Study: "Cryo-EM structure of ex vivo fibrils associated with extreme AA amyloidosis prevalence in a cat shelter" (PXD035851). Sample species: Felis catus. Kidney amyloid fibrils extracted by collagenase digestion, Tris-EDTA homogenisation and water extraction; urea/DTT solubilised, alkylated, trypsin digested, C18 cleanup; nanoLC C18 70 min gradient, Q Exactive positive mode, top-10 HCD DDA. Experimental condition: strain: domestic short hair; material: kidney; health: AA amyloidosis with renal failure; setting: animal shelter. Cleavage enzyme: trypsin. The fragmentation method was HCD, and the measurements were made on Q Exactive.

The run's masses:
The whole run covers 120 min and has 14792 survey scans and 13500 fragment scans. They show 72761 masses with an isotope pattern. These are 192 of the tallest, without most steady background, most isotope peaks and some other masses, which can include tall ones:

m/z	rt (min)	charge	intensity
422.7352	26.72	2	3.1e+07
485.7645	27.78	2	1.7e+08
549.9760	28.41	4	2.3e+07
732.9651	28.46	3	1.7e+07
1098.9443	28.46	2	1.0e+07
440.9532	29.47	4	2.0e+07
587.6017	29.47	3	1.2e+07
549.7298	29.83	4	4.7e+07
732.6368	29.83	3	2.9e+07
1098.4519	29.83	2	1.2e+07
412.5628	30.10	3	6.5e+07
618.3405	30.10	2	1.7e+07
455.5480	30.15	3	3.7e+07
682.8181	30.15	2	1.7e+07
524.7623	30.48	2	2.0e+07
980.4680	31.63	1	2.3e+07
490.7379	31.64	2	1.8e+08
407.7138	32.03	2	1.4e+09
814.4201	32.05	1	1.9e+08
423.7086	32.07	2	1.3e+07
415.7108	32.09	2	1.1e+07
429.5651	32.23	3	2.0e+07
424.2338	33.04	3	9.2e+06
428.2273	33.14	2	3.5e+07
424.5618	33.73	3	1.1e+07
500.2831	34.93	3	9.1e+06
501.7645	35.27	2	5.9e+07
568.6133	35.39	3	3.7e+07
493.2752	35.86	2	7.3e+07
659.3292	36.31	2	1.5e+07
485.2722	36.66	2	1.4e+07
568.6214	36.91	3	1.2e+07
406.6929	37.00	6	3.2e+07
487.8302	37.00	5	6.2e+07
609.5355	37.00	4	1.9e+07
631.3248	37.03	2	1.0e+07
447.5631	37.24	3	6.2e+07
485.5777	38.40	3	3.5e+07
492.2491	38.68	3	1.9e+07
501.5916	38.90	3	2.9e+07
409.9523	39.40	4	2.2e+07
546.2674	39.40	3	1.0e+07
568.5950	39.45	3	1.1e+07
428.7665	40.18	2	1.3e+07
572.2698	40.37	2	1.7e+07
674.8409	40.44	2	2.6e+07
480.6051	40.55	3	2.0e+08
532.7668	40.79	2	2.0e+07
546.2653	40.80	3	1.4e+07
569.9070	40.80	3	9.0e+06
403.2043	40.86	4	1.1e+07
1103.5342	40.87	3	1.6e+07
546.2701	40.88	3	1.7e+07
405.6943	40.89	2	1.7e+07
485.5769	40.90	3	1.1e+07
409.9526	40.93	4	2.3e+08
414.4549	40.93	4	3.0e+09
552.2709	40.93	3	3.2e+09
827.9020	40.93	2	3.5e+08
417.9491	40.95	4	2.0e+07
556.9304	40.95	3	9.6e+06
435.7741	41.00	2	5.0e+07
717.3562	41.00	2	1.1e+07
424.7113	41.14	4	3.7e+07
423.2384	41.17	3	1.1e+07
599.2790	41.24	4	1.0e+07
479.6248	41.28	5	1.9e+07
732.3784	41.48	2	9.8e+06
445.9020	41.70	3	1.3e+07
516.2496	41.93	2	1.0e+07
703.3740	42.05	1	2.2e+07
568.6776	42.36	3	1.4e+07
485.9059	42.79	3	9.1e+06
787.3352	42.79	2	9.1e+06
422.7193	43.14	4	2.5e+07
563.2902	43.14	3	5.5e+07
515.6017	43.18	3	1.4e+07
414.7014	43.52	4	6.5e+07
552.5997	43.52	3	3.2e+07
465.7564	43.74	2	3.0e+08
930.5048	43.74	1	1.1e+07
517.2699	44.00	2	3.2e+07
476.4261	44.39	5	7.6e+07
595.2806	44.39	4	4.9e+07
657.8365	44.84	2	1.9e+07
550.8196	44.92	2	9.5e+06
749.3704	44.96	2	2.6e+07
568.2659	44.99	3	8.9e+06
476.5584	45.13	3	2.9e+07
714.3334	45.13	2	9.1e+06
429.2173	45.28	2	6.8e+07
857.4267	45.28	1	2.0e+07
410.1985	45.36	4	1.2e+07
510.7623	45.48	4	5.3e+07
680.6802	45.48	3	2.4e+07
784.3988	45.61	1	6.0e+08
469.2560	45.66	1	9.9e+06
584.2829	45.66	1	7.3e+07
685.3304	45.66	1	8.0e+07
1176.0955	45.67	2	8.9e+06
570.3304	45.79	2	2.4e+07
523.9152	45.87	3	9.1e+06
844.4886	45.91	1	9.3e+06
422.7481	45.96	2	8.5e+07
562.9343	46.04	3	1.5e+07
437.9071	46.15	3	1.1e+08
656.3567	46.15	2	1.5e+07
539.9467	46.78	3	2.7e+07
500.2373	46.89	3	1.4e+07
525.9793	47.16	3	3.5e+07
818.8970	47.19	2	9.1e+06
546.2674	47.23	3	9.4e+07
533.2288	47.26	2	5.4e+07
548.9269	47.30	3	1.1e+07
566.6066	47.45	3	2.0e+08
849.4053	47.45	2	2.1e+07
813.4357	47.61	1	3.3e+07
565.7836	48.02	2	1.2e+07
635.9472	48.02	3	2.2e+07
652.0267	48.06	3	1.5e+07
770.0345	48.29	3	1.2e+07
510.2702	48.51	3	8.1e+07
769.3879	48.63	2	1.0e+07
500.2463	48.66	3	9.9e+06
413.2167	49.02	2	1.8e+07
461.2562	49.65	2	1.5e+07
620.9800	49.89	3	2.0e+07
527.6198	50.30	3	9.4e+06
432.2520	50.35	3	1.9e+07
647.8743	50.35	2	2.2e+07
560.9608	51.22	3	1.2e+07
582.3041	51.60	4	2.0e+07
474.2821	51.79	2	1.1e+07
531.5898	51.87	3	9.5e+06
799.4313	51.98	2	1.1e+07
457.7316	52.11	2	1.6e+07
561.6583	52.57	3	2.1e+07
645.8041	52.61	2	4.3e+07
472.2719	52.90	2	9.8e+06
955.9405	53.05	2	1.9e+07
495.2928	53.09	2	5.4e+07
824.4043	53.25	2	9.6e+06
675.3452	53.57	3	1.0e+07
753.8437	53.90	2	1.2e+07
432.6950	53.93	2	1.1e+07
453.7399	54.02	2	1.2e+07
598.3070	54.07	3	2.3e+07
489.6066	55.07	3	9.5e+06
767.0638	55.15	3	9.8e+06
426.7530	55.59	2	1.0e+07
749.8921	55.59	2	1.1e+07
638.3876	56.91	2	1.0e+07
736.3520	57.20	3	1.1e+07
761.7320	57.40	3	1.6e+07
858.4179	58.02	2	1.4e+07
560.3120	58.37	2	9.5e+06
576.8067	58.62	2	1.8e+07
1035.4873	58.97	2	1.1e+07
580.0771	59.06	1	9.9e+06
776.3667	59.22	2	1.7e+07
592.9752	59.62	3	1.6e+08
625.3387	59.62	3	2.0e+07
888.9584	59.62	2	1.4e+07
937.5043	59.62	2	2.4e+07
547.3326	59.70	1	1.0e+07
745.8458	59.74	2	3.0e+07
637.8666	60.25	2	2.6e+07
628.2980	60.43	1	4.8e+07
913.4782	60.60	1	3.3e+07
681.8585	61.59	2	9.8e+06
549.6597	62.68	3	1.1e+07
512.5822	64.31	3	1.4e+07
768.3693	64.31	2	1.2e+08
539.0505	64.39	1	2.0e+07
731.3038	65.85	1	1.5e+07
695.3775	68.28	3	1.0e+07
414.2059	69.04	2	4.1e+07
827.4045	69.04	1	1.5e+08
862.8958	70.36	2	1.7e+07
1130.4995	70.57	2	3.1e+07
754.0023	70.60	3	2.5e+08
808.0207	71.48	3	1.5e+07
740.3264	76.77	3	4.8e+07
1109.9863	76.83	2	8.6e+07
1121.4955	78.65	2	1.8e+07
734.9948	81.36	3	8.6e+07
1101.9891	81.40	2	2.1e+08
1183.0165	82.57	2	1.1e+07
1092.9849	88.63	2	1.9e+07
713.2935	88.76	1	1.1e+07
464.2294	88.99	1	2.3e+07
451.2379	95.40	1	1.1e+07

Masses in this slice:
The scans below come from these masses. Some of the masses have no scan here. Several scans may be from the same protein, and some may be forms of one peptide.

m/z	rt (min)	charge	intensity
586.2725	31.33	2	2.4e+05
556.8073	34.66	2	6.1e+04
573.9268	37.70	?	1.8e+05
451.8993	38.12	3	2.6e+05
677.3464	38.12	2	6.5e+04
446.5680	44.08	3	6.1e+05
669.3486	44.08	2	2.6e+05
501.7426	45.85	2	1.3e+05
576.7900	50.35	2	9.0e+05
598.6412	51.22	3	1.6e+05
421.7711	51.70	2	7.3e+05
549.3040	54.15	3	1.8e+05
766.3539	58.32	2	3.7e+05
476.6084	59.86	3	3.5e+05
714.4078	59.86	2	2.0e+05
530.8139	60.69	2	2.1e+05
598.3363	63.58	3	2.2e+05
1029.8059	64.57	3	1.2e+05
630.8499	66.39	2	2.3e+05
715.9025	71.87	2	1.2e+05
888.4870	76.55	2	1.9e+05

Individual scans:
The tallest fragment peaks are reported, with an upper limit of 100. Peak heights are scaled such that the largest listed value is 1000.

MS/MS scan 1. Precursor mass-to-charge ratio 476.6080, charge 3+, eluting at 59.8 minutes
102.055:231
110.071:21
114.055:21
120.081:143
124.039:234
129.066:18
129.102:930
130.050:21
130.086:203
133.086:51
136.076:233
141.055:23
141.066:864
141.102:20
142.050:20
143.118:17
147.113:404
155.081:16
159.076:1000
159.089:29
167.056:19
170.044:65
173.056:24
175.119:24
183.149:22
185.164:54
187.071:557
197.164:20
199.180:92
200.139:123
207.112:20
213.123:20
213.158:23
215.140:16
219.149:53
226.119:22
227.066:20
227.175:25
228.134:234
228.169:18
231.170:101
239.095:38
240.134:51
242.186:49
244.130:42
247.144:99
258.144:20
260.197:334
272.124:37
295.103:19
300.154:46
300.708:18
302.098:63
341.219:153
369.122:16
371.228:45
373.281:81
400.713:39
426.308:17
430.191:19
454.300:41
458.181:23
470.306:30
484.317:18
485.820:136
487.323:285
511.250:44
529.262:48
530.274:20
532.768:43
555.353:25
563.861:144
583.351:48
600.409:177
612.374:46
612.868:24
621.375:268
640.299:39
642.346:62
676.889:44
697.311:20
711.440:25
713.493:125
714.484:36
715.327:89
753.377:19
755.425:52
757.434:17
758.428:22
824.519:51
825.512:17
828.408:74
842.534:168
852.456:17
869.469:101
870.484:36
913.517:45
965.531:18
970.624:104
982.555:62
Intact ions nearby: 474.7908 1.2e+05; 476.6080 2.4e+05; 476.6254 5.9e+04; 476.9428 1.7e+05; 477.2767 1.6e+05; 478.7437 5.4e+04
Marked peaks:
mz,ion
102.055,imm. E
129.102,y1-18
130.086,y1-17
147.113,y1
159.076,a2
173.056,internal DG
187.071,b2
199.180,internal LL-28
200.139,internal LN-28
227.175,internal LL
228.134,internal LN
228.169,internal VK
240.134,internal KE-18
242.186,y2-18
258.144,internal KE
260.197,y2
272.124,internal DGV
300.708,y5(2+)
302.098,b3
341.219,internal LLN
371.228,internal KEL
373.281,y3
454.300,internal LLNI
484.317,internal KELL
485.820,y8(2+)
487.323,y4
555.353,y10-17(2+)
563.861,y10(2+)
600.409,y5
612.374,y11-18(2+)
612.868,y11-17(2+)
621.375,y11(2+)
676.889,y12-18(2+)
697.311,b7-18
713.493,y6
715.327,b7
824.519,y7-18
825.512,y7-17
828.408,b8
842.534,y7
970.624,y8
Peptide: GEDGVKELLNIIK - 99%

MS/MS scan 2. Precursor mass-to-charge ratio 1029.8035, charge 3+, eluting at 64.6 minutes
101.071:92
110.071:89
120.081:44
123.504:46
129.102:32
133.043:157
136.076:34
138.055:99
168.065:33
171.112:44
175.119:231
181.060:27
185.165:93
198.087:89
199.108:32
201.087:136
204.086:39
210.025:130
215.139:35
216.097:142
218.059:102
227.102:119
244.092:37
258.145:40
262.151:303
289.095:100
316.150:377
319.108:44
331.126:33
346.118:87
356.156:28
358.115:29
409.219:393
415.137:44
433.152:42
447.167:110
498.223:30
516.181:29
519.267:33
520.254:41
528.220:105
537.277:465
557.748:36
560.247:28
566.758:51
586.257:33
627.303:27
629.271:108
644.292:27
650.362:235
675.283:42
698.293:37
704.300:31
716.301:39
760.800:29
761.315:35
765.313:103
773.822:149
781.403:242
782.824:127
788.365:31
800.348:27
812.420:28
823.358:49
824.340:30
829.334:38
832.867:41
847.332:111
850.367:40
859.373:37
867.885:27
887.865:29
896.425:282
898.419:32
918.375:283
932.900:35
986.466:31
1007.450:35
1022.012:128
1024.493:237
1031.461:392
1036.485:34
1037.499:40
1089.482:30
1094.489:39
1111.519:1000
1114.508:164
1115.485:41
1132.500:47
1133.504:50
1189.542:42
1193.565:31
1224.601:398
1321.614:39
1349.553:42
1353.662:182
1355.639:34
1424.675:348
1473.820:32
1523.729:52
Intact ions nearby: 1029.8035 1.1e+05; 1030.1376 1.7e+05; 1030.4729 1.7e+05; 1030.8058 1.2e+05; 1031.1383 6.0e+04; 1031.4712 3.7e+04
Marked peaks:
mz,ion
101.071,imm. Q
110.071,imm. H
120.081,imm. F
133.043,imm. C(cam)
171.112,internal VA
175.119,y1
201.087,internal AE
215.139,internal LT
216.097,a2
218.059,internal GC[Carbamidomethyl]
244.092,b2
258.145,internal SVA
262.151,y2
289.095,internal C[Carbamidomethyl]Q
319.108,internal TGC[Carbamidomethyl]
331.126,internal SQD
346.118,internal GC[Carbamidomethyl]Q
409.219,y3
433.152,internal GC[Carbamidomethyl]QS
447.167,internal TGC[Carbamidomethyl]Q
519.267,y4-18
520.254,y4-17
528.220,b4
537.277,y4
557.748,b10-18(2+)
566.758,b10(2+)
586.257,b11-18(2+)
629.271,b5
650.362,y5
675.283,b12(2+)
698.293,b6-18
716.301,b6
773.822,b14-18(2+)
781.403,y6
782.824,b14(2+)
823.358,b15-18(2+)
829.334,b7-18
847.332,b7
859.373,b16-17(2+)
867.885,b16(2+)
896.425,y7
918.375,b8
1007.450,y8-17
1024.493,y8
1031.461,b9
1094.489,y9-17
1111.519,y9
1114.508,b10-18
1115.485,b10-17
1132.500,b10
1133.504,b10 isotope
1189.542,b11
1224.601,y10
1349.553,b12
1353.662,y11
1424.675,y12
Peptide: NEFHTSMALTGC[Carbamidomethyl]QSVAEISQDMIQFSR - 99%

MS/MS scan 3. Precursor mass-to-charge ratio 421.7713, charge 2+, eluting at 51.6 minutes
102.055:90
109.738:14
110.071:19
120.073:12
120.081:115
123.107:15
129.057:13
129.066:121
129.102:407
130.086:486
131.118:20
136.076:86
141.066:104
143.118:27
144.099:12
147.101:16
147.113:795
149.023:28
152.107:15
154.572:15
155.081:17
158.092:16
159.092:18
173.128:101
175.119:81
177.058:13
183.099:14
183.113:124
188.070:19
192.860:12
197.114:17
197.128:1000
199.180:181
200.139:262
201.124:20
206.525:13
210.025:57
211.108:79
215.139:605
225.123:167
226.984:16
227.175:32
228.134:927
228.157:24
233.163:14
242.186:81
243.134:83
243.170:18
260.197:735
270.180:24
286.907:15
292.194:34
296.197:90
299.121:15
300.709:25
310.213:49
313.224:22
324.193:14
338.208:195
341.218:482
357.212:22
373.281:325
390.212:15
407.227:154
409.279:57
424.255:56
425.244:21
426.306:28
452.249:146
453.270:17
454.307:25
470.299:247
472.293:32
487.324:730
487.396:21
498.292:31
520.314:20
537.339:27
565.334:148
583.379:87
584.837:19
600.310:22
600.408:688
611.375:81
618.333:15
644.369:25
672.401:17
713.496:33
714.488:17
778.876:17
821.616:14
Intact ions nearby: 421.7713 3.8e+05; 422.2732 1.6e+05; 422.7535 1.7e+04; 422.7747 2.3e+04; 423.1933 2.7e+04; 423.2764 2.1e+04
Compared with scan 1, this peptide measures about 585.27 Da lighter. The peaks in common include scan 1's y1, y2, y3, y4, y5, y5(2+) and y6. Shifted by that mass: that scan's b8 to 243.134 (b2 here).
Marked peaks:
mz,ion
102.055,a1
129.102,y1-18
130.086,y1-17
147.113,y1
199.180,internal LL-28
200.139,internal LN-28
215.139,a2
225.123,b2-18
227.175,internal LL
228.134,internal LN
242.186,y2-18
243.134,b2
243.170,y2-17
260.197,y2
292.194,y5-17(2+)
300.709,y5(2+)
338.208,b3-18
341.218,internal LLN
373.281,y3
452.249,b4-18
470.299,y4-17
487.324,y4
565.334,b5-18
583.379,y5-17
600.408,y5
713.496,y6
Peptide: ELLNIIK - 99%

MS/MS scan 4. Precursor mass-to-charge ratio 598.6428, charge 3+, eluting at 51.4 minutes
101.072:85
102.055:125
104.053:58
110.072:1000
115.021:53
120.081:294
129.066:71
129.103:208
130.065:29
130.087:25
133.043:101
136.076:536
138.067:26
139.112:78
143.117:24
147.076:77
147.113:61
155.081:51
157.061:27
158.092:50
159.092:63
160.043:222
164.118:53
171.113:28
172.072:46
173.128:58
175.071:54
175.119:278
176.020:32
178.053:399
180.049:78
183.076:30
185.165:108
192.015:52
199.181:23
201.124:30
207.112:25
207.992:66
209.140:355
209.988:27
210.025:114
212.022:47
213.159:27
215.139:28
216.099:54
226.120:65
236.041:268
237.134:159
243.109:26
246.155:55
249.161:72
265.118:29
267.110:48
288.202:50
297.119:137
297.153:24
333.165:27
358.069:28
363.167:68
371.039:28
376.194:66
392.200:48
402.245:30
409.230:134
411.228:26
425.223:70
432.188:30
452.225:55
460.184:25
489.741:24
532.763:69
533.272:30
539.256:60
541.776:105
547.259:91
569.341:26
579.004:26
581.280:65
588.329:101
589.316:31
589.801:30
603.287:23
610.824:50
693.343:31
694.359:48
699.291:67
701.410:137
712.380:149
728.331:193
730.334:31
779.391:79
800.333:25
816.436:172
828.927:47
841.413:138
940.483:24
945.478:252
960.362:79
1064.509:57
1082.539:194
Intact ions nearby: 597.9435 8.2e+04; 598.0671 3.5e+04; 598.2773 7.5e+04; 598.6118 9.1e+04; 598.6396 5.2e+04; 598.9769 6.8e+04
Marked peaks:
mz,ion
102.055,imm. E
110.072,imm. H
120.081,imm. F
158.092,y1-17
159.092,imm. W
175.119,y1
209.140,a2
216.099,internal NT
237.134,b2
267.110,internal HE
288.202,y2
333.165,b3-18
363.167,internal NTF
402.245,y3
425.223,b7(2+)
452.225,b4
489.741,b8(2+)
532.763,y8-18(2+)
541.776,y8(2+)
547.259,b9(2+)
581.280,b5-18
588.329,y4
589.316,y9-18(2+)
589.801,y9-17(2+)
694.359,b6-18
701.410,y5
712.380,b6
779.391,y12(2+)
816.436,y6
828.927,y13(2+)
945.478,y7
1082.539,y8
Peptide: HVNTFIHEDIWNIR - 99%

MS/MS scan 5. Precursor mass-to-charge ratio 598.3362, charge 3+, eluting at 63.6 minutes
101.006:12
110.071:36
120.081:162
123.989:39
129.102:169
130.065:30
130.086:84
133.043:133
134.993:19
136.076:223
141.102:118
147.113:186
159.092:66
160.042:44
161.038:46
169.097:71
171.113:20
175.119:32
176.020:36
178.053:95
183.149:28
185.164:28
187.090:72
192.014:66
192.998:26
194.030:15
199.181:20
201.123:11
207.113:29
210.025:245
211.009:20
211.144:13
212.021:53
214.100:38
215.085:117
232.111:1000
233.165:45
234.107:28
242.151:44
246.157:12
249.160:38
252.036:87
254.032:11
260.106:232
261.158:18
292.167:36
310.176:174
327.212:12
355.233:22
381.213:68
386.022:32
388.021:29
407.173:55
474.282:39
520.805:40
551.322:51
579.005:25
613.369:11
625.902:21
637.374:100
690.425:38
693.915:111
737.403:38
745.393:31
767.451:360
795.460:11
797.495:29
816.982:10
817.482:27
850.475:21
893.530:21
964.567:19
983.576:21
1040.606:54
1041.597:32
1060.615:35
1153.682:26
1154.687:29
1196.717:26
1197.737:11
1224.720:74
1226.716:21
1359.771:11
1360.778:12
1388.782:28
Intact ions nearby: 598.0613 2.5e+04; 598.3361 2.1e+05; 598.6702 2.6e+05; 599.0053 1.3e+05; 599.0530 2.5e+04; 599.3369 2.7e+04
Marked peaks:
mz,ion
120.081,imm. F
129.102,y1-18
130.086,y1-17
133.043,a1
136.076,imm. Y
147.113,y1
159.092,imm. W
171.113,internal LG
183.149,internal PI-28
211.144,internal PI
232.111,a2
233.165,internal FL-28
242.151,internal GLA
260.106,b2
261.158,internal FL
292.167,y2-18
310.176,y2
327.212,internal LGR
381.213,y3
407.173,b3
474.282,internal FLGR
551.322,y5
637.374,y11(2+)
693.915,y12(2+)
737.403,y6
767.451,y13(2+)
816.982,y14(2+)
850.475,y7
1060.615,y9
Peptide: C[Carbamidomethyl]VFLGRPILWGLAYK - 99%

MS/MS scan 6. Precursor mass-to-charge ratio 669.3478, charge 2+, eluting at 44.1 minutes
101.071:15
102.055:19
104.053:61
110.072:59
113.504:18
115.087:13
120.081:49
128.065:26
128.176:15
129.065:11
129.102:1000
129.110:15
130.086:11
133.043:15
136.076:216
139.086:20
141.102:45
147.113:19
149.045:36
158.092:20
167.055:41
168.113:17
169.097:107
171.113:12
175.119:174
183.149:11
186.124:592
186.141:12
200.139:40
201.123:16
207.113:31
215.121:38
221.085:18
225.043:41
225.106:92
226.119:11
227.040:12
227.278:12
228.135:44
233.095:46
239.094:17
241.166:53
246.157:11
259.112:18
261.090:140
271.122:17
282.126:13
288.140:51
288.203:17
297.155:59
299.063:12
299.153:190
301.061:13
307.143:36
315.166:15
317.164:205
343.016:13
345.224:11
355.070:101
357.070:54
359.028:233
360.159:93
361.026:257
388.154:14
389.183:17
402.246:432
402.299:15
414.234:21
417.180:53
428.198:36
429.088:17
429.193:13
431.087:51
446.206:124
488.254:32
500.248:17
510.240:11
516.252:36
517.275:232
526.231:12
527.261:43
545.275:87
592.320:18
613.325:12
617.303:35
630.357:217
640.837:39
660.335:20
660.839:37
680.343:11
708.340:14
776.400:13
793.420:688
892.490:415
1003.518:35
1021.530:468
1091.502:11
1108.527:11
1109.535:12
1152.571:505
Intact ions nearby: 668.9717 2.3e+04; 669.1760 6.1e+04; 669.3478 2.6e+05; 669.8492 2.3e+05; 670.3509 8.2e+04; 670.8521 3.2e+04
Marked peaks:
mz,ion
102.055,imm. E
104.053,imm. M
136.076,imm. Y
158.092,y1-17
168.113,b2-18
169.097,b2-17
171.113,internal GI
175.119,y1
186.124,b2
228.135,internal GGI
233.095,internal ME-28
261.090,internal ME
288.203,y2
299.153,b3-18
317.164,b3
345.224,y3
360.159,internal MEV
389.183,internal KME
402.246,y4
428.198,b4-18
446.206,b4
488.254,internal KMEV
500.248,y5-17
517.275,y5
527.261,b5-18
545.275,b5
613.325,y6-17
630.357,y6
640.837,y11(2+)
660.839,precursor-17(2+)
680.343,a6
708.340,b6
776.400,y7-17
793.420,y7
892.490,y8
1003.518,y9-18
1021.530,y9
1152.571,y10
Peptide: GKMEVYLDGGIR - 99%

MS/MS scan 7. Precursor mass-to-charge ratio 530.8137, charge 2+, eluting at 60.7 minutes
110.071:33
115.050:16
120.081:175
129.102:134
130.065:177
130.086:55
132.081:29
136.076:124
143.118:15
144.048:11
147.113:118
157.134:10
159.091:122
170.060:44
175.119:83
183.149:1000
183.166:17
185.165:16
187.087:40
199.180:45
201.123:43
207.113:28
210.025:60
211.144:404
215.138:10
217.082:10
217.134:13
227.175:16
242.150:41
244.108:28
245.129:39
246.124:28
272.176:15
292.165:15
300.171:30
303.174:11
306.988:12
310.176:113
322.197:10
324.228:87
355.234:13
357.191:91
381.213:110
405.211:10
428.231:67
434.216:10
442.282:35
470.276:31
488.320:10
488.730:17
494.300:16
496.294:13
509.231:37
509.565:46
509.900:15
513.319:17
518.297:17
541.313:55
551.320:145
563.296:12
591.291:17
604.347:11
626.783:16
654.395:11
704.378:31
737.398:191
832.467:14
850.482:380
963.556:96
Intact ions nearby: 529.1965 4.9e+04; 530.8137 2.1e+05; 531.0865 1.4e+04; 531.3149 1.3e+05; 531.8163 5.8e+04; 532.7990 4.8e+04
Compared with scan 5, the neutral mass is about 732.37 Da lighter. The peaks in common include scan 5's y1, y2, y3, y5, y6 and y7.
Marked peaks:
mz,ion
129.102,y1-18
130.086,y1-17
136.076,imm. Y
147.113,y1
159.091,imm. W
183.149,a2
199.180,internal IL-28
211.144,b2
227.175,internal IL
242.150,internal GLA
244.108,internal WG
272.176,internal LW-28
292.165,y2-18
300.171,internal LW
310.176,y2
324.228,b3
357.191,internal LWG
381.213,y3
405.211,internal GLAY
428.231,internal WGLA
470.276,internal ILWG
494.300,y4
551.320,y5
737.398,y6
850.482,y7
Peptide: PILWGLAYK - 99%

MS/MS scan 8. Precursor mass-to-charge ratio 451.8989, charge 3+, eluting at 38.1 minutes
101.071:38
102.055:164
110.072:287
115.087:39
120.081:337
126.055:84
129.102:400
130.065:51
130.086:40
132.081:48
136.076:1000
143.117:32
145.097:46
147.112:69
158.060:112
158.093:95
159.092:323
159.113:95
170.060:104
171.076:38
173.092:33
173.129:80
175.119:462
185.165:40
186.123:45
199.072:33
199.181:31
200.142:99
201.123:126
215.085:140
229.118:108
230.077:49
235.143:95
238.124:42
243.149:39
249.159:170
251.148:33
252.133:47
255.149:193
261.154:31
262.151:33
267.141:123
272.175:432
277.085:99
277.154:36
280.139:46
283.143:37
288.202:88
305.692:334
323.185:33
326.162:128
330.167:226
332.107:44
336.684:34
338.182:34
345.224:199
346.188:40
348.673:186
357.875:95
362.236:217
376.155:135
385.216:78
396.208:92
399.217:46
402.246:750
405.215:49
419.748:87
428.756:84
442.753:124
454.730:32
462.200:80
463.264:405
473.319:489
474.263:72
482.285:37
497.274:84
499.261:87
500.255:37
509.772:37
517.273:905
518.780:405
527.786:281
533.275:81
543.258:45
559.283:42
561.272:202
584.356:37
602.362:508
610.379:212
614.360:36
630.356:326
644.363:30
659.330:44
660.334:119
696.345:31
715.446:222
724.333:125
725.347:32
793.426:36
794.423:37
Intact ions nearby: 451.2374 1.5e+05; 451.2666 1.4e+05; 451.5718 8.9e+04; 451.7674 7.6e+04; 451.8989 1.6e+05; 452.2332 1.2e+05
Against scan 6, this peptide measures about 15.99 Da heavier. The peaks in common include that scan's b2, y1, y2, y3, y4, y5, y6 and y7. Shifted by that mass: that scan's b4 to 462.200, b5 to 561.272, b6 to 724.333.
Marked peaks:
mz,ion
102.055,imm. E
136.076,imm. Y
158.093,y1-17
175.119,y1
186.123,b2
230.077,internal DGG
288.202,y2
345.224,y3
376.155,internal M[Oxidation]EV
385.216,y4-17
402.246,y4
462.200,b4
497.274,b5-64
499.261,y5-18
517.273,y5
533.275,a5
543.258,b5-18
561.272,b5
630.356,y6
660.334,b6-64
724.333,b6
793.426,y7
794.423,y7 isotope
Peptide: GKM[Oxidation]EVYLDGGIR - 99%

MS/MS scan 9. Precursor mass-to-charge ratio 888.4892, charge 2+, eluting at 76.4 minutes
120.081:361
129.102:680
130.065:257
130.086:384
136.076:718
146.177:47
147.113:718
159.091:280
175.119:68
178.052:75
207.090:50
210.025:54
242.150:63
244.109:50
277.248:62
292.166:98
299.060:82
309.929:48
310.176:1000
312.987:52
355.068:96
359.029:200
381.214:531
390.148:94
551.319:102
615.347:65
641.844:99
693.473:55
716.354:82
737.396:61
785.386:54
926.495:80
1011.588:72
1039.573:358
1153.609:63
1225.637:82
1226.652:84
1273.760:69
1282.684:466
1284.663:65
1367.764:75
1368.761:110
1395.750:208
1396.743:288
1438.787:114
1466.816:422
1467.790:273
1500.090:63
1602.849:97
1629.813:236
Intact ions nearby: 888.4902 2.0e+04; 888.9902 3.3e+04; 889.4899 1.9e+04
Against scan 5, the neutral mass is about 17.02 Da lighter. The peaks in common include scan 5's y1, y2, y3, y5 and y6. Moved by the same mass: scan 5's b3 to 390.148.
Marked peaks:
mz,ion
120.081,imm. F
129.102,y1-18
130.086,y1-17
136.076,imm. Y
147.113,y1
159.091,imm. W
242.150,internal GLA
244.109,internal WG
292.166,y2-18
310.176,y2
381.214,y3
390.148,b3
551.319,y5
641.844,b11(2+)
716.354,b6
737.396,y6
926.495,b8
1011.588,a9
1039.573,b9
1225.637,b10
1273.760,y11
1282.684,b11
1367.764,a12
1368.761,a12 isotope
1395.750,b12
1396.743,b12 isotope
1466.816,b13
Peptide: C[Pyro-carbamidomethyl]VFLGRPILWGLAYK - 70%

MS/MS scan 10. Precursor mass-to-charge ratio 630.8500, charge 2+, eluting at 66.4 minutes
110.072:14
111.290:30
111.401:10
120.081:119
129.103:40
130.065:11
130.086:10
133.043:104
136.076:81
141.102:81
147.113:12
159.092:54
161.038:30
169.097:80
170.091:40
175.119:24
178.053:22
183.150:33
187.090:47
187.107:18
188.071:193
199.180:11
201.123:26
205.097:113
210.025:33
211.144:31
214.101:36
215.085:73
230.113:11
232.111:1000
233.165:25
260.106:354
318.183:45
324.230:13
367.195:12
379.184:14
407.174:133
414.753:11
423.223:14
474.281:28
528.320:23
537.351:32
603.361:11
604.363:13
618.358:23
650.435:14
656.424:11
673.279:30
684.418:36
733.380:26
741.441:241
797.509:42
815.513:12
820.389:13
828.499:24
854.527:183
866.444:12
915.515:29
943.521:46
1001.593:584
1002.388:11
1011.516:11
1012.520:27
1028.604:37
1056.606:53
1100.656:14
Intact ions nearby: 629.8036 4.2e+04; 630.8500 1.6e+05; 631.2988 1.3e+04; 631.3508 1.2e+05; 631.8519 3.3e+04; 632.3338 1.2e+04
Relative to scan 5, this peptide measures about 532.30 Da lighter. Recurring here: scan 5's b2 and b3. Shifted by that mass: scan 5's y6 to 205.097 (y1 here), y7 to 318.183 (y2 here), y9 to 528.320 (y4 here).
Marked peaks:
mz,ion
120.081,imm. F
133.043,a1
159.092,imm. W
183.150,internal PI-28
205.097,y1
211.144,internal PI
232.111,a2
260.106,b2
318.183,y2
324.230,internal PIL
367.195,b6(2+)
379.184,a3
407.174,b3
474.281,internal FLGR
528.320,y4
684.418,y5
733.380,b6
741.441,y6
854.527,y7
943.521,b8
1001.593,y8
1028.604,a9
1056.606,b9
1100.656,y9
Peptide: C[Carbamidomethyl]VFLGRPILW - 99%

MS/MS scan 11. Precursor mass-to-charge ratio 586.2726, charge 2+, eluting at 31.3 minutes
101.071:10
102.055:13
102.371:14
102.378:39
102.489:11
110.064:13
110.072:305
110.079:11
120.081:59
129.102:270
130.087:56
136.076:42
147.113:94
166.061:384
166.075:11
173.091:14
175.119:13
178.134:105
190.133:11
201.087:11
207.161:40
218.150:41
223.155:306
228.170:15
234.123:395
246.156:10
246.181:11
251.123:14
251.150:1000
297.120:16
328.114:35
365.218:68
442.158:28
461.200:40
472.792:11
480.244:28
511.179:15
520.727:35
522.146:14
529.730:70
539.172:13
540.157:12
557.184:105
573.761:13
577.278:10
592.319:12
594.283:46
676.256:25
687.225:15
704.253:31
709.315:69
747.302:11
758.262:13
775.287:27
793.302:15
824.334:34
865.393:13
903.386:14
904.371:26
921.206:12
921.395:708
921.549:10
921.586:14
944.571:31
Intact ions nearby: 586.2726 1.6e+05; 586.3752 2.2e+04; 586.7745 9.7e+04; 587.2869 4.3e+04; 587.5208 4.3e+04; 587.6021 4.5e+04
Marked peaks:
mz,ion
110.072,imm. H
120.081,imm. F
129.102,y1-18
130.087,y1-17
147.113,y1
218.150,y2
223.155,a2
251.150,b2
328.114,internal PDD
365.218,y3
442.158,internal PDDN
461.200,y8(2+)
480.244,y4
520.727,y9-18(2+)
529.730,y9(2+)
557.184,internal PDDND
594.283,y5
704.253,internal PDDNDF
709.315,y6
824.334,y7
903.386,y8-18
904.371,y8-17
921.395,y8
Peptide: LHPDDNDFAK - 99%

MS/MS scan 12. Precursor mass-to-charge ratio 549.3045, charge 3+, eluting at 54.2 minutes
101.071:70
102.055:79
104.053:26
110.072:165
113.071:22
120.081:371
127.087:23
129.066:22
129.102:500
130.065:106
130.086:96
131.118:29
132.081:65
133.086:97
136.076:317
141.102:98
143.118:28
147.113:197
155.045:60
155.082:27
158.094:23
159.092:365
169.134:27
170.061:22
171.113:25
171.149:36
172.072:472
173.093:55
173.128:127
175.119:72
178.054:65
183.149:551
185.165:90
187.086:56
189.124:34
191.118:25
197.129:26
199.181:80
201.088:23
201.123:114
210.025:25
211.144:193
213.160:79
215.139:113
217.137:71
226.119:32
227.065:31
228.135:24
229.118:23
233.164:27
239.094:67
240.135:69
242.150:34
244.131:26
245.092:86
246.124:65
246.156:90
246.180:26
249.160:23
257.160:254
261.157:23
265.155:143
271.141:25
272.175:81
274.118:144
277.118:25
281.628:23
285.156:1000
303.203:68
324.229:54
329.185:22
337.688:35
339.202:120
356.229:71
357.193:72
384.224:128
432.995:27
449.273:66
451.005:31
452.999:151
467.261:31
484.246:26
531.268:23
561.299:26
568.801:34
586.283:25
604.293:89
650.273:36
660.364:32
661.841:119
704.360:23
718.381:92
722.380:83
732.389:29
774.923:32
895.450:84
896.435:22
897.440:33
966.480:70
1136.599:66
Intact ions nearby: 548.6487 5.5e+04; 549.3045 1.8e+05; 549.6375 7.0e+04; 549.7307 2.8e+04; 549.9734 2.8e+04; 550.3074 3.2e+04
Relative to scan 7, the neutral mass is about 585.28 Da heavier. Shared peaks include scan 7's b2, b3 and y1. Moved by the same mass: that scan's y2 to 895.450 (y8 here), y3 to 966.480 (y9 here), y5 to 1136.599 (y11 here).
Marked peaks:
mz,ion
102.055,imm. E
129.102,y1-18
130.086,y1-17
136.076,imm. Y
147.113,y1
159.092,imm. W
183.149,a2
211.144,b2
242.150,internal GLA
246.180,y2
303.203,y3
324.229,b3
357.193,internal LWG
568.801,y11(2+)
586.283,y6-18
604.293,y6
661.841,y12(2+)
718.381,y13(2+)
732.389,y7
774.923,y14(2+)
895.450,y8
966.480,y9
1136.599,y11
Peptide: PILWGLAYKGEDGVK - 99%

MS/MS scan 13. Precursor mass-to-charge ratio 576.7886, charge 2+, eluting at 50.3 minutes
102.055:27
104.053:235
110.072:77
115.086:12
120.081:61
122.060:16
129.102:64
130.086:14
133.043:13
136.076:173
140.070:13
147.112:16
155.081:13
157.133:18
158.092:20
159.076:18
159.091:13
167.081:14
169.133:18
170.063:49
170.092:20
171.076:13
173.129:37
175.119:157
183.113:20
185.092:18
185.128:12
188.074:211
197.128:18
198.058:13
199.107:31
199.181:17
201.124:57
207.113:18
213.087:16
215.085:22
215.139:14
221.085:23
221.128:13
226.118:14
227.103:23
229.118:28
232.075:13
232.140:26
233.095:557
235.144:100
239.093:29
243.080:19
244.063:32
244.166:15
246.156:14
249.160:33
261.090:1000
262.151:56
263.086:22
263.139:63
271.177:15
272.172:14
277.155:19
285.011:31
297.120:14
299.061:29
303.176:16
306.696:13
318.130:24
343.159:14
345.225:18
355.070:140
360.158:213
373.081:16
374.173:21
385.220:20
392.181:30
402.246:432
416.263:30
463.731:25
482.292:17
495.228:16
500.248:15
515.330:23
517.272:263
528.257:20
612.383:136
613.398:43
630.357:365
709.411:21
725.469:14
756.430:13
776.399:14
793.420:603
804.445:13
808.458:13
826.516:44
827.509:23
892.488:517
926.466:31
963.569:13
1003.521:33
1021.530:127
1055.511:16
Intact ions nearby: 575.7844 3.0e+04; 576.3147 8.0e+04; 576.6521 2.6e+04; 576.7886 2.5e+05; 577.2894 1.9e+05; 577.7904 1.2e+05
Relative to scan 6, this peptide measures about 185.12 Da lighter. The peaks in common include scan 6's y1, y3, y4, y5, y6, y7, y8 and y9. Shifted by that mass: scan 6's b4 to 261.090 (b2 here), b5 to 360.158 (b3 here).
Marked peaks:
mz,ion
102.055,imm. E
104.053,imm. M
136.076,imm. Y
158.092,y1-17
175.119,y1
201.124,internal EV-28
229.118,internal EV
233.095,a2
235.144,internal VY-28
243.080,b2-18
249.160,internal YL-28
261.090,b2
263.139,internal VY
271.177,y2-17
277.155,internal YL
343.159,internal LDGG
345.225,y3
360.158,b3
374.173,internal EVY-18
385.220,y4-17
392.181,internal EVY
402.246,y4
500.248,y5-17
517.272,y5
630.357,y6
776.399,y7-17
793.420,y7
892.488,y8
1003.521,y9-18
1021.530,y9
Peptide: MEVYLDGGIR - 99%

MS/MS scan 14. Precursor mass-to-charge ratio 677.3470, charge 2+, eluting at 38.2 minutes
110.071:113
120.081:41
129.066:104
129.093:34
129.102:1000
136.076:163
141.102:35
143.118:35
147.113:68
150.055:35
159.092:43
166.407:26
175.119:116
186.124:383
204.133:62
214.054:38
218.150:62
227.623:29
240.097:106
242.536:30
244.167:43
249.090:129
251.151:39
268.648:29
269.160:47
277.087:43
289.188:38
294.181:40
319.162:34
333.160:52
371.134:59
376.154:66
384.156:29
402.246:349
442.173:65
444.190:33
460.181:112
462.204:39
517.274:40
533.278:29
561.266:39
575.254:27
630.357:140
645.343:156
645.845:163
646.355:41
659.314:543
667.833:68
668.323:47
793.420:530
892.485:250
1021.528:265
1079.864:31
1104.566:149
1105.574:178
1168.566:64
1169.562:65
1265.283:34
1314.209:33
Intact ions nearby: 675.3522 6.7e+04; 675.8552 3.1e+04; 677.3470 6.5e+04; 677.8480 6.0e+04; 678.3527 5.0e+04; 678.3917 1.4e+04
The same neutral mass as scan 8, in a different charge state and at about the same time. The peaks in common include that scan's b2, b4, b5, y1, y4, y5, y6 and y7.
Marked peaks:
mz,ion
136.076,imm. Y
175.119,y1
186.124,b2
269.160,b3-64
333.160,b3
376.154,internal M[Oxidation]EV
402.246,y4
444.190,b4-18
462.204,b4
517.274,y5
533.278,a5
561.266,b5
630.357,y6
645.343,precursor-64(2+)
645.845,precursor-64(2+) isotope
793.420,y7
892.485,y8
1021.528,y9
1104.566,y10-64
1105.574,y10-64 isotope
1168.566,y10
1169.562,y10 isotope
Peptide: GKM[Oxidation]EVYLDGGIR - 99%

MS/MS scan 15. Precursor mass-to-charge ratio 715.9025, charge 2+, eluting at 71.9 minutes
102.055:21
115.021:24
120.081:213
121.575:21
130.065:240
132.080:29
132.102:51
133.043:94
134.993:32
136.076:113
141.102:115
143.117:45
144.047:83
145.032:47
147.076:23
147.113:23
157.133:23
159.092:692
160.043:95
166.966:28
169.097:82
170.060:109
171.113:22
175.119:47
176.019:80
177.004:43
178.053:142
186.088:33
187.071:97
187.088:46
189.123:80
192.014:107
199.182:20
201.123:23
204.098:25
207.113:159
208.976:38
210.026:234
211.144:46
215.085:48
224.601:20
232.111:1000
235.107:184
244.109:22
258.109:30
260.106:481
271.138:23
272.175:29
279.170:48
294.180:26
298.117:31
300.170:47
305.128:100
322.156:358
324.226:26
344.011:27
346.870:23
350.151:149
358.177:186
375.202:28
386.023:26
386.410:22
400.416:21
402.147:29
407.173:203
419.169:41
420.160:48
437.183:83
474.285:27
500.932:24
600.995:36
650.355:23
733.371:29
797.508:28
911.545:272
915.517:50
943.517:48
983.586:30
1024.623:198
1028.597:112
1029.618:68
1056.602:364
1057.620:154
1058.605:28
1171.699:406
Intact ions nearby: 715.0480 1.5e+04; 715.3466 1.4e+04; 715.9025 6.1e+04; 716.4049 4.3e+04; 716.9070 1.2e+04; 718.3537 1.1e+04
Against scan 10, this peptide measures about 170.11 Da heavier. Recurring here: that scan's b2, b3, b8 and b9. Shifted by that mass: scan 10's y1 to 375.202 (y3 here), y6 to 911.545 (y8 here), y7 to 1024.623 (y9 here), y8 to 1171.699 (y10 here).
Marked peaks:
mz,ion
120.081,imm. F
132.102,y1
133.043,a1
159.092,imm. W
171.113,y2-18
189.123,y2
211.144,internal PI
232.111,a2
244.109,internal WG
260.106,b2
272.175,internal LW-28
300.170,internal LW
324.226,internal PIL
375.202,y3
407.173,b3
474.285,internal FLGR
650.355,b11(2+)
911.545,y8
915.517,a8
943.517,b8
1024.623,y9
1056.602,b9
1171.699,y10
Peptide: C[Carbamidomethyl]VFLGRPILWGL - 99%

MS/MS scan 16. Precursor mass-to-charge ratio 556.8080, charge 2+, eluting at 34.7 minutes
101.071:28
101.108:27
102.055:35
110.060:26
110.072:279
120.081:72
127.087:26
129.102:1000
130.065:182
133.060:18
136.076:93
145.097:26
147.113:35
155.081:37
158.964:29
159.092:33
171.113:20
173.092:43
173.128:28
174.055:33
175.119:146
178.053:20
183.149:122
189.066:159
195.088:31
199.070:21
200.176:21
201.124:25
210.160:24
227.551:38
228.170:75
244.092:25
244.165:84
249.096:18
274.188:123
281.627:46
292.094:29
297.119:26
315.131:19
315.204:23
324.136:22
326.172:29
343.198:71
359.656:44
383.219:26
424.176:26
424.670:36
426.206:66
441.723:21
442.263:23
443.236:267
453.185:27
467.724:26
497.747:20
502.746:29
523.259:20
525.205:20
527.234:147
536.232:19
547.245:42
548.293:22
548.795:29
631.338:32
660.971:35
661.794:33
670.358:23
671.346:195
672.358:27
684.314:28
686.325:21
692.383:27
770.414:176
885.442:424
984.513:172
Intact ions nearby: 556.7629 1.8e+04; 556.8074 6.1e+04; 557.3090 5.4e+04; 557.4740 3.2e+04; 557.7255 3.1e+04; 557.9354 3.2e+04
Marked peaks:
mz,ion
101.108,a1
175.119,y1
200.176,a2
210.160,b2-18
228.170,b2
315.204,a3
326.172,b3-17
343.198,b3
426.206,y4-17
442.263,b4
443.236,y4
548.293,precursor-17(2+)
548.795,precursor-17(2+) isotope
671.346,y6
770.414,y7
885.442,y8
984.513,y9
Peptide: KVDVDIPNGR - 99%

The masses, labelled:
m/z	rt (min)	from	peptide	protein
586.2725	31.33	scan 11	LHPDDNDFAK	Lipocalin/cytosolic fatty-acid binding domain-containing protein (A0ABI7VUI2)
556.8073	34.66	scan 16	KVDVDIPNGR	Lipocalin/cytosolic fatty-acid binding domain-containing protein (A0ABI7VUI2)
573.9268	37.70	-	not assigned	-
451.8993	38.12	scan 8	GKM[Oxidation]EVYLDGGIR	HAO2
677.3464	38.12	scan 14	GKM[Oxidation]EVYLDGGIR	HAO2
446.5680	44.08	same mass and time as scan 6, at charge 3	GKMEVYLDGGIR	HAO2
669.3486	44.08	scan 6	GKMEVYLDGGIR	HAO2
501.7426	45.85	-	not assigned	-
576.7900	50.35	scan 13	MEVYLDGGIR	HAO2
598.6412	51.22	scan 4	HVNTFIHEDIWNIR	RNASE4
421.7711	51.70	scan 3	ELLNIIK	HAO2
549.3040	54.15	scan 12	PILWGLAYKGEDGVK	HAO2
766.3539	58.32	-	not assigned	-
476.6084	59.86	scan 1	GEDGVKELLNIIK	HAO2
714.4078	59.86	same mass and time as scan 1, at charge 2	GEDGVKELLNIIK	HAO2
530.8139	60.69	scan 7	PILWGLAYK	HAO2
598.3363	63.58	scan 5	C[Carbamidomethyl]VFLGRPILWGLAYK	HAO2
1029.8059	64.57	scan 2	NEFHTSMALTGC[Carbamidomethyl]QSVAEISQDMIQFSR	HAO2
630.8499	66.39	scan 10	C[Carbamidomethyl]VFLGRPILW	HAO2
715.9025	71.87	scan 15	C[Carbamidomethyl]VFLGRPILWGL	HAO2
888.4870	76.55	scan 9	C[Pyro-carbamidomethyl]VFLGRPILWGLAYK (uncertain)	HAO2, if the peptide is right

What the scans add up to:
- Scans 1, 2, 3, 5, 6, 7, 8, 10, 12, 13, 14 and 15: 10 peptides of FMN hydroxy acid dehydrogenase domain-containing protein (HAO2, A0ABI8A0C7). These scans cover residues 295-306 and 321-375 of its 376 residues. Scan 9 may belong here too.
- Scans 11 and 16: 2 peptides of Lipocalin/cytosolic fatty-acid binding domain-containing protein (LOC109496317, A0ABI7VUI2). These scans cover residues 76-85 and 157-166 of its 200 residues.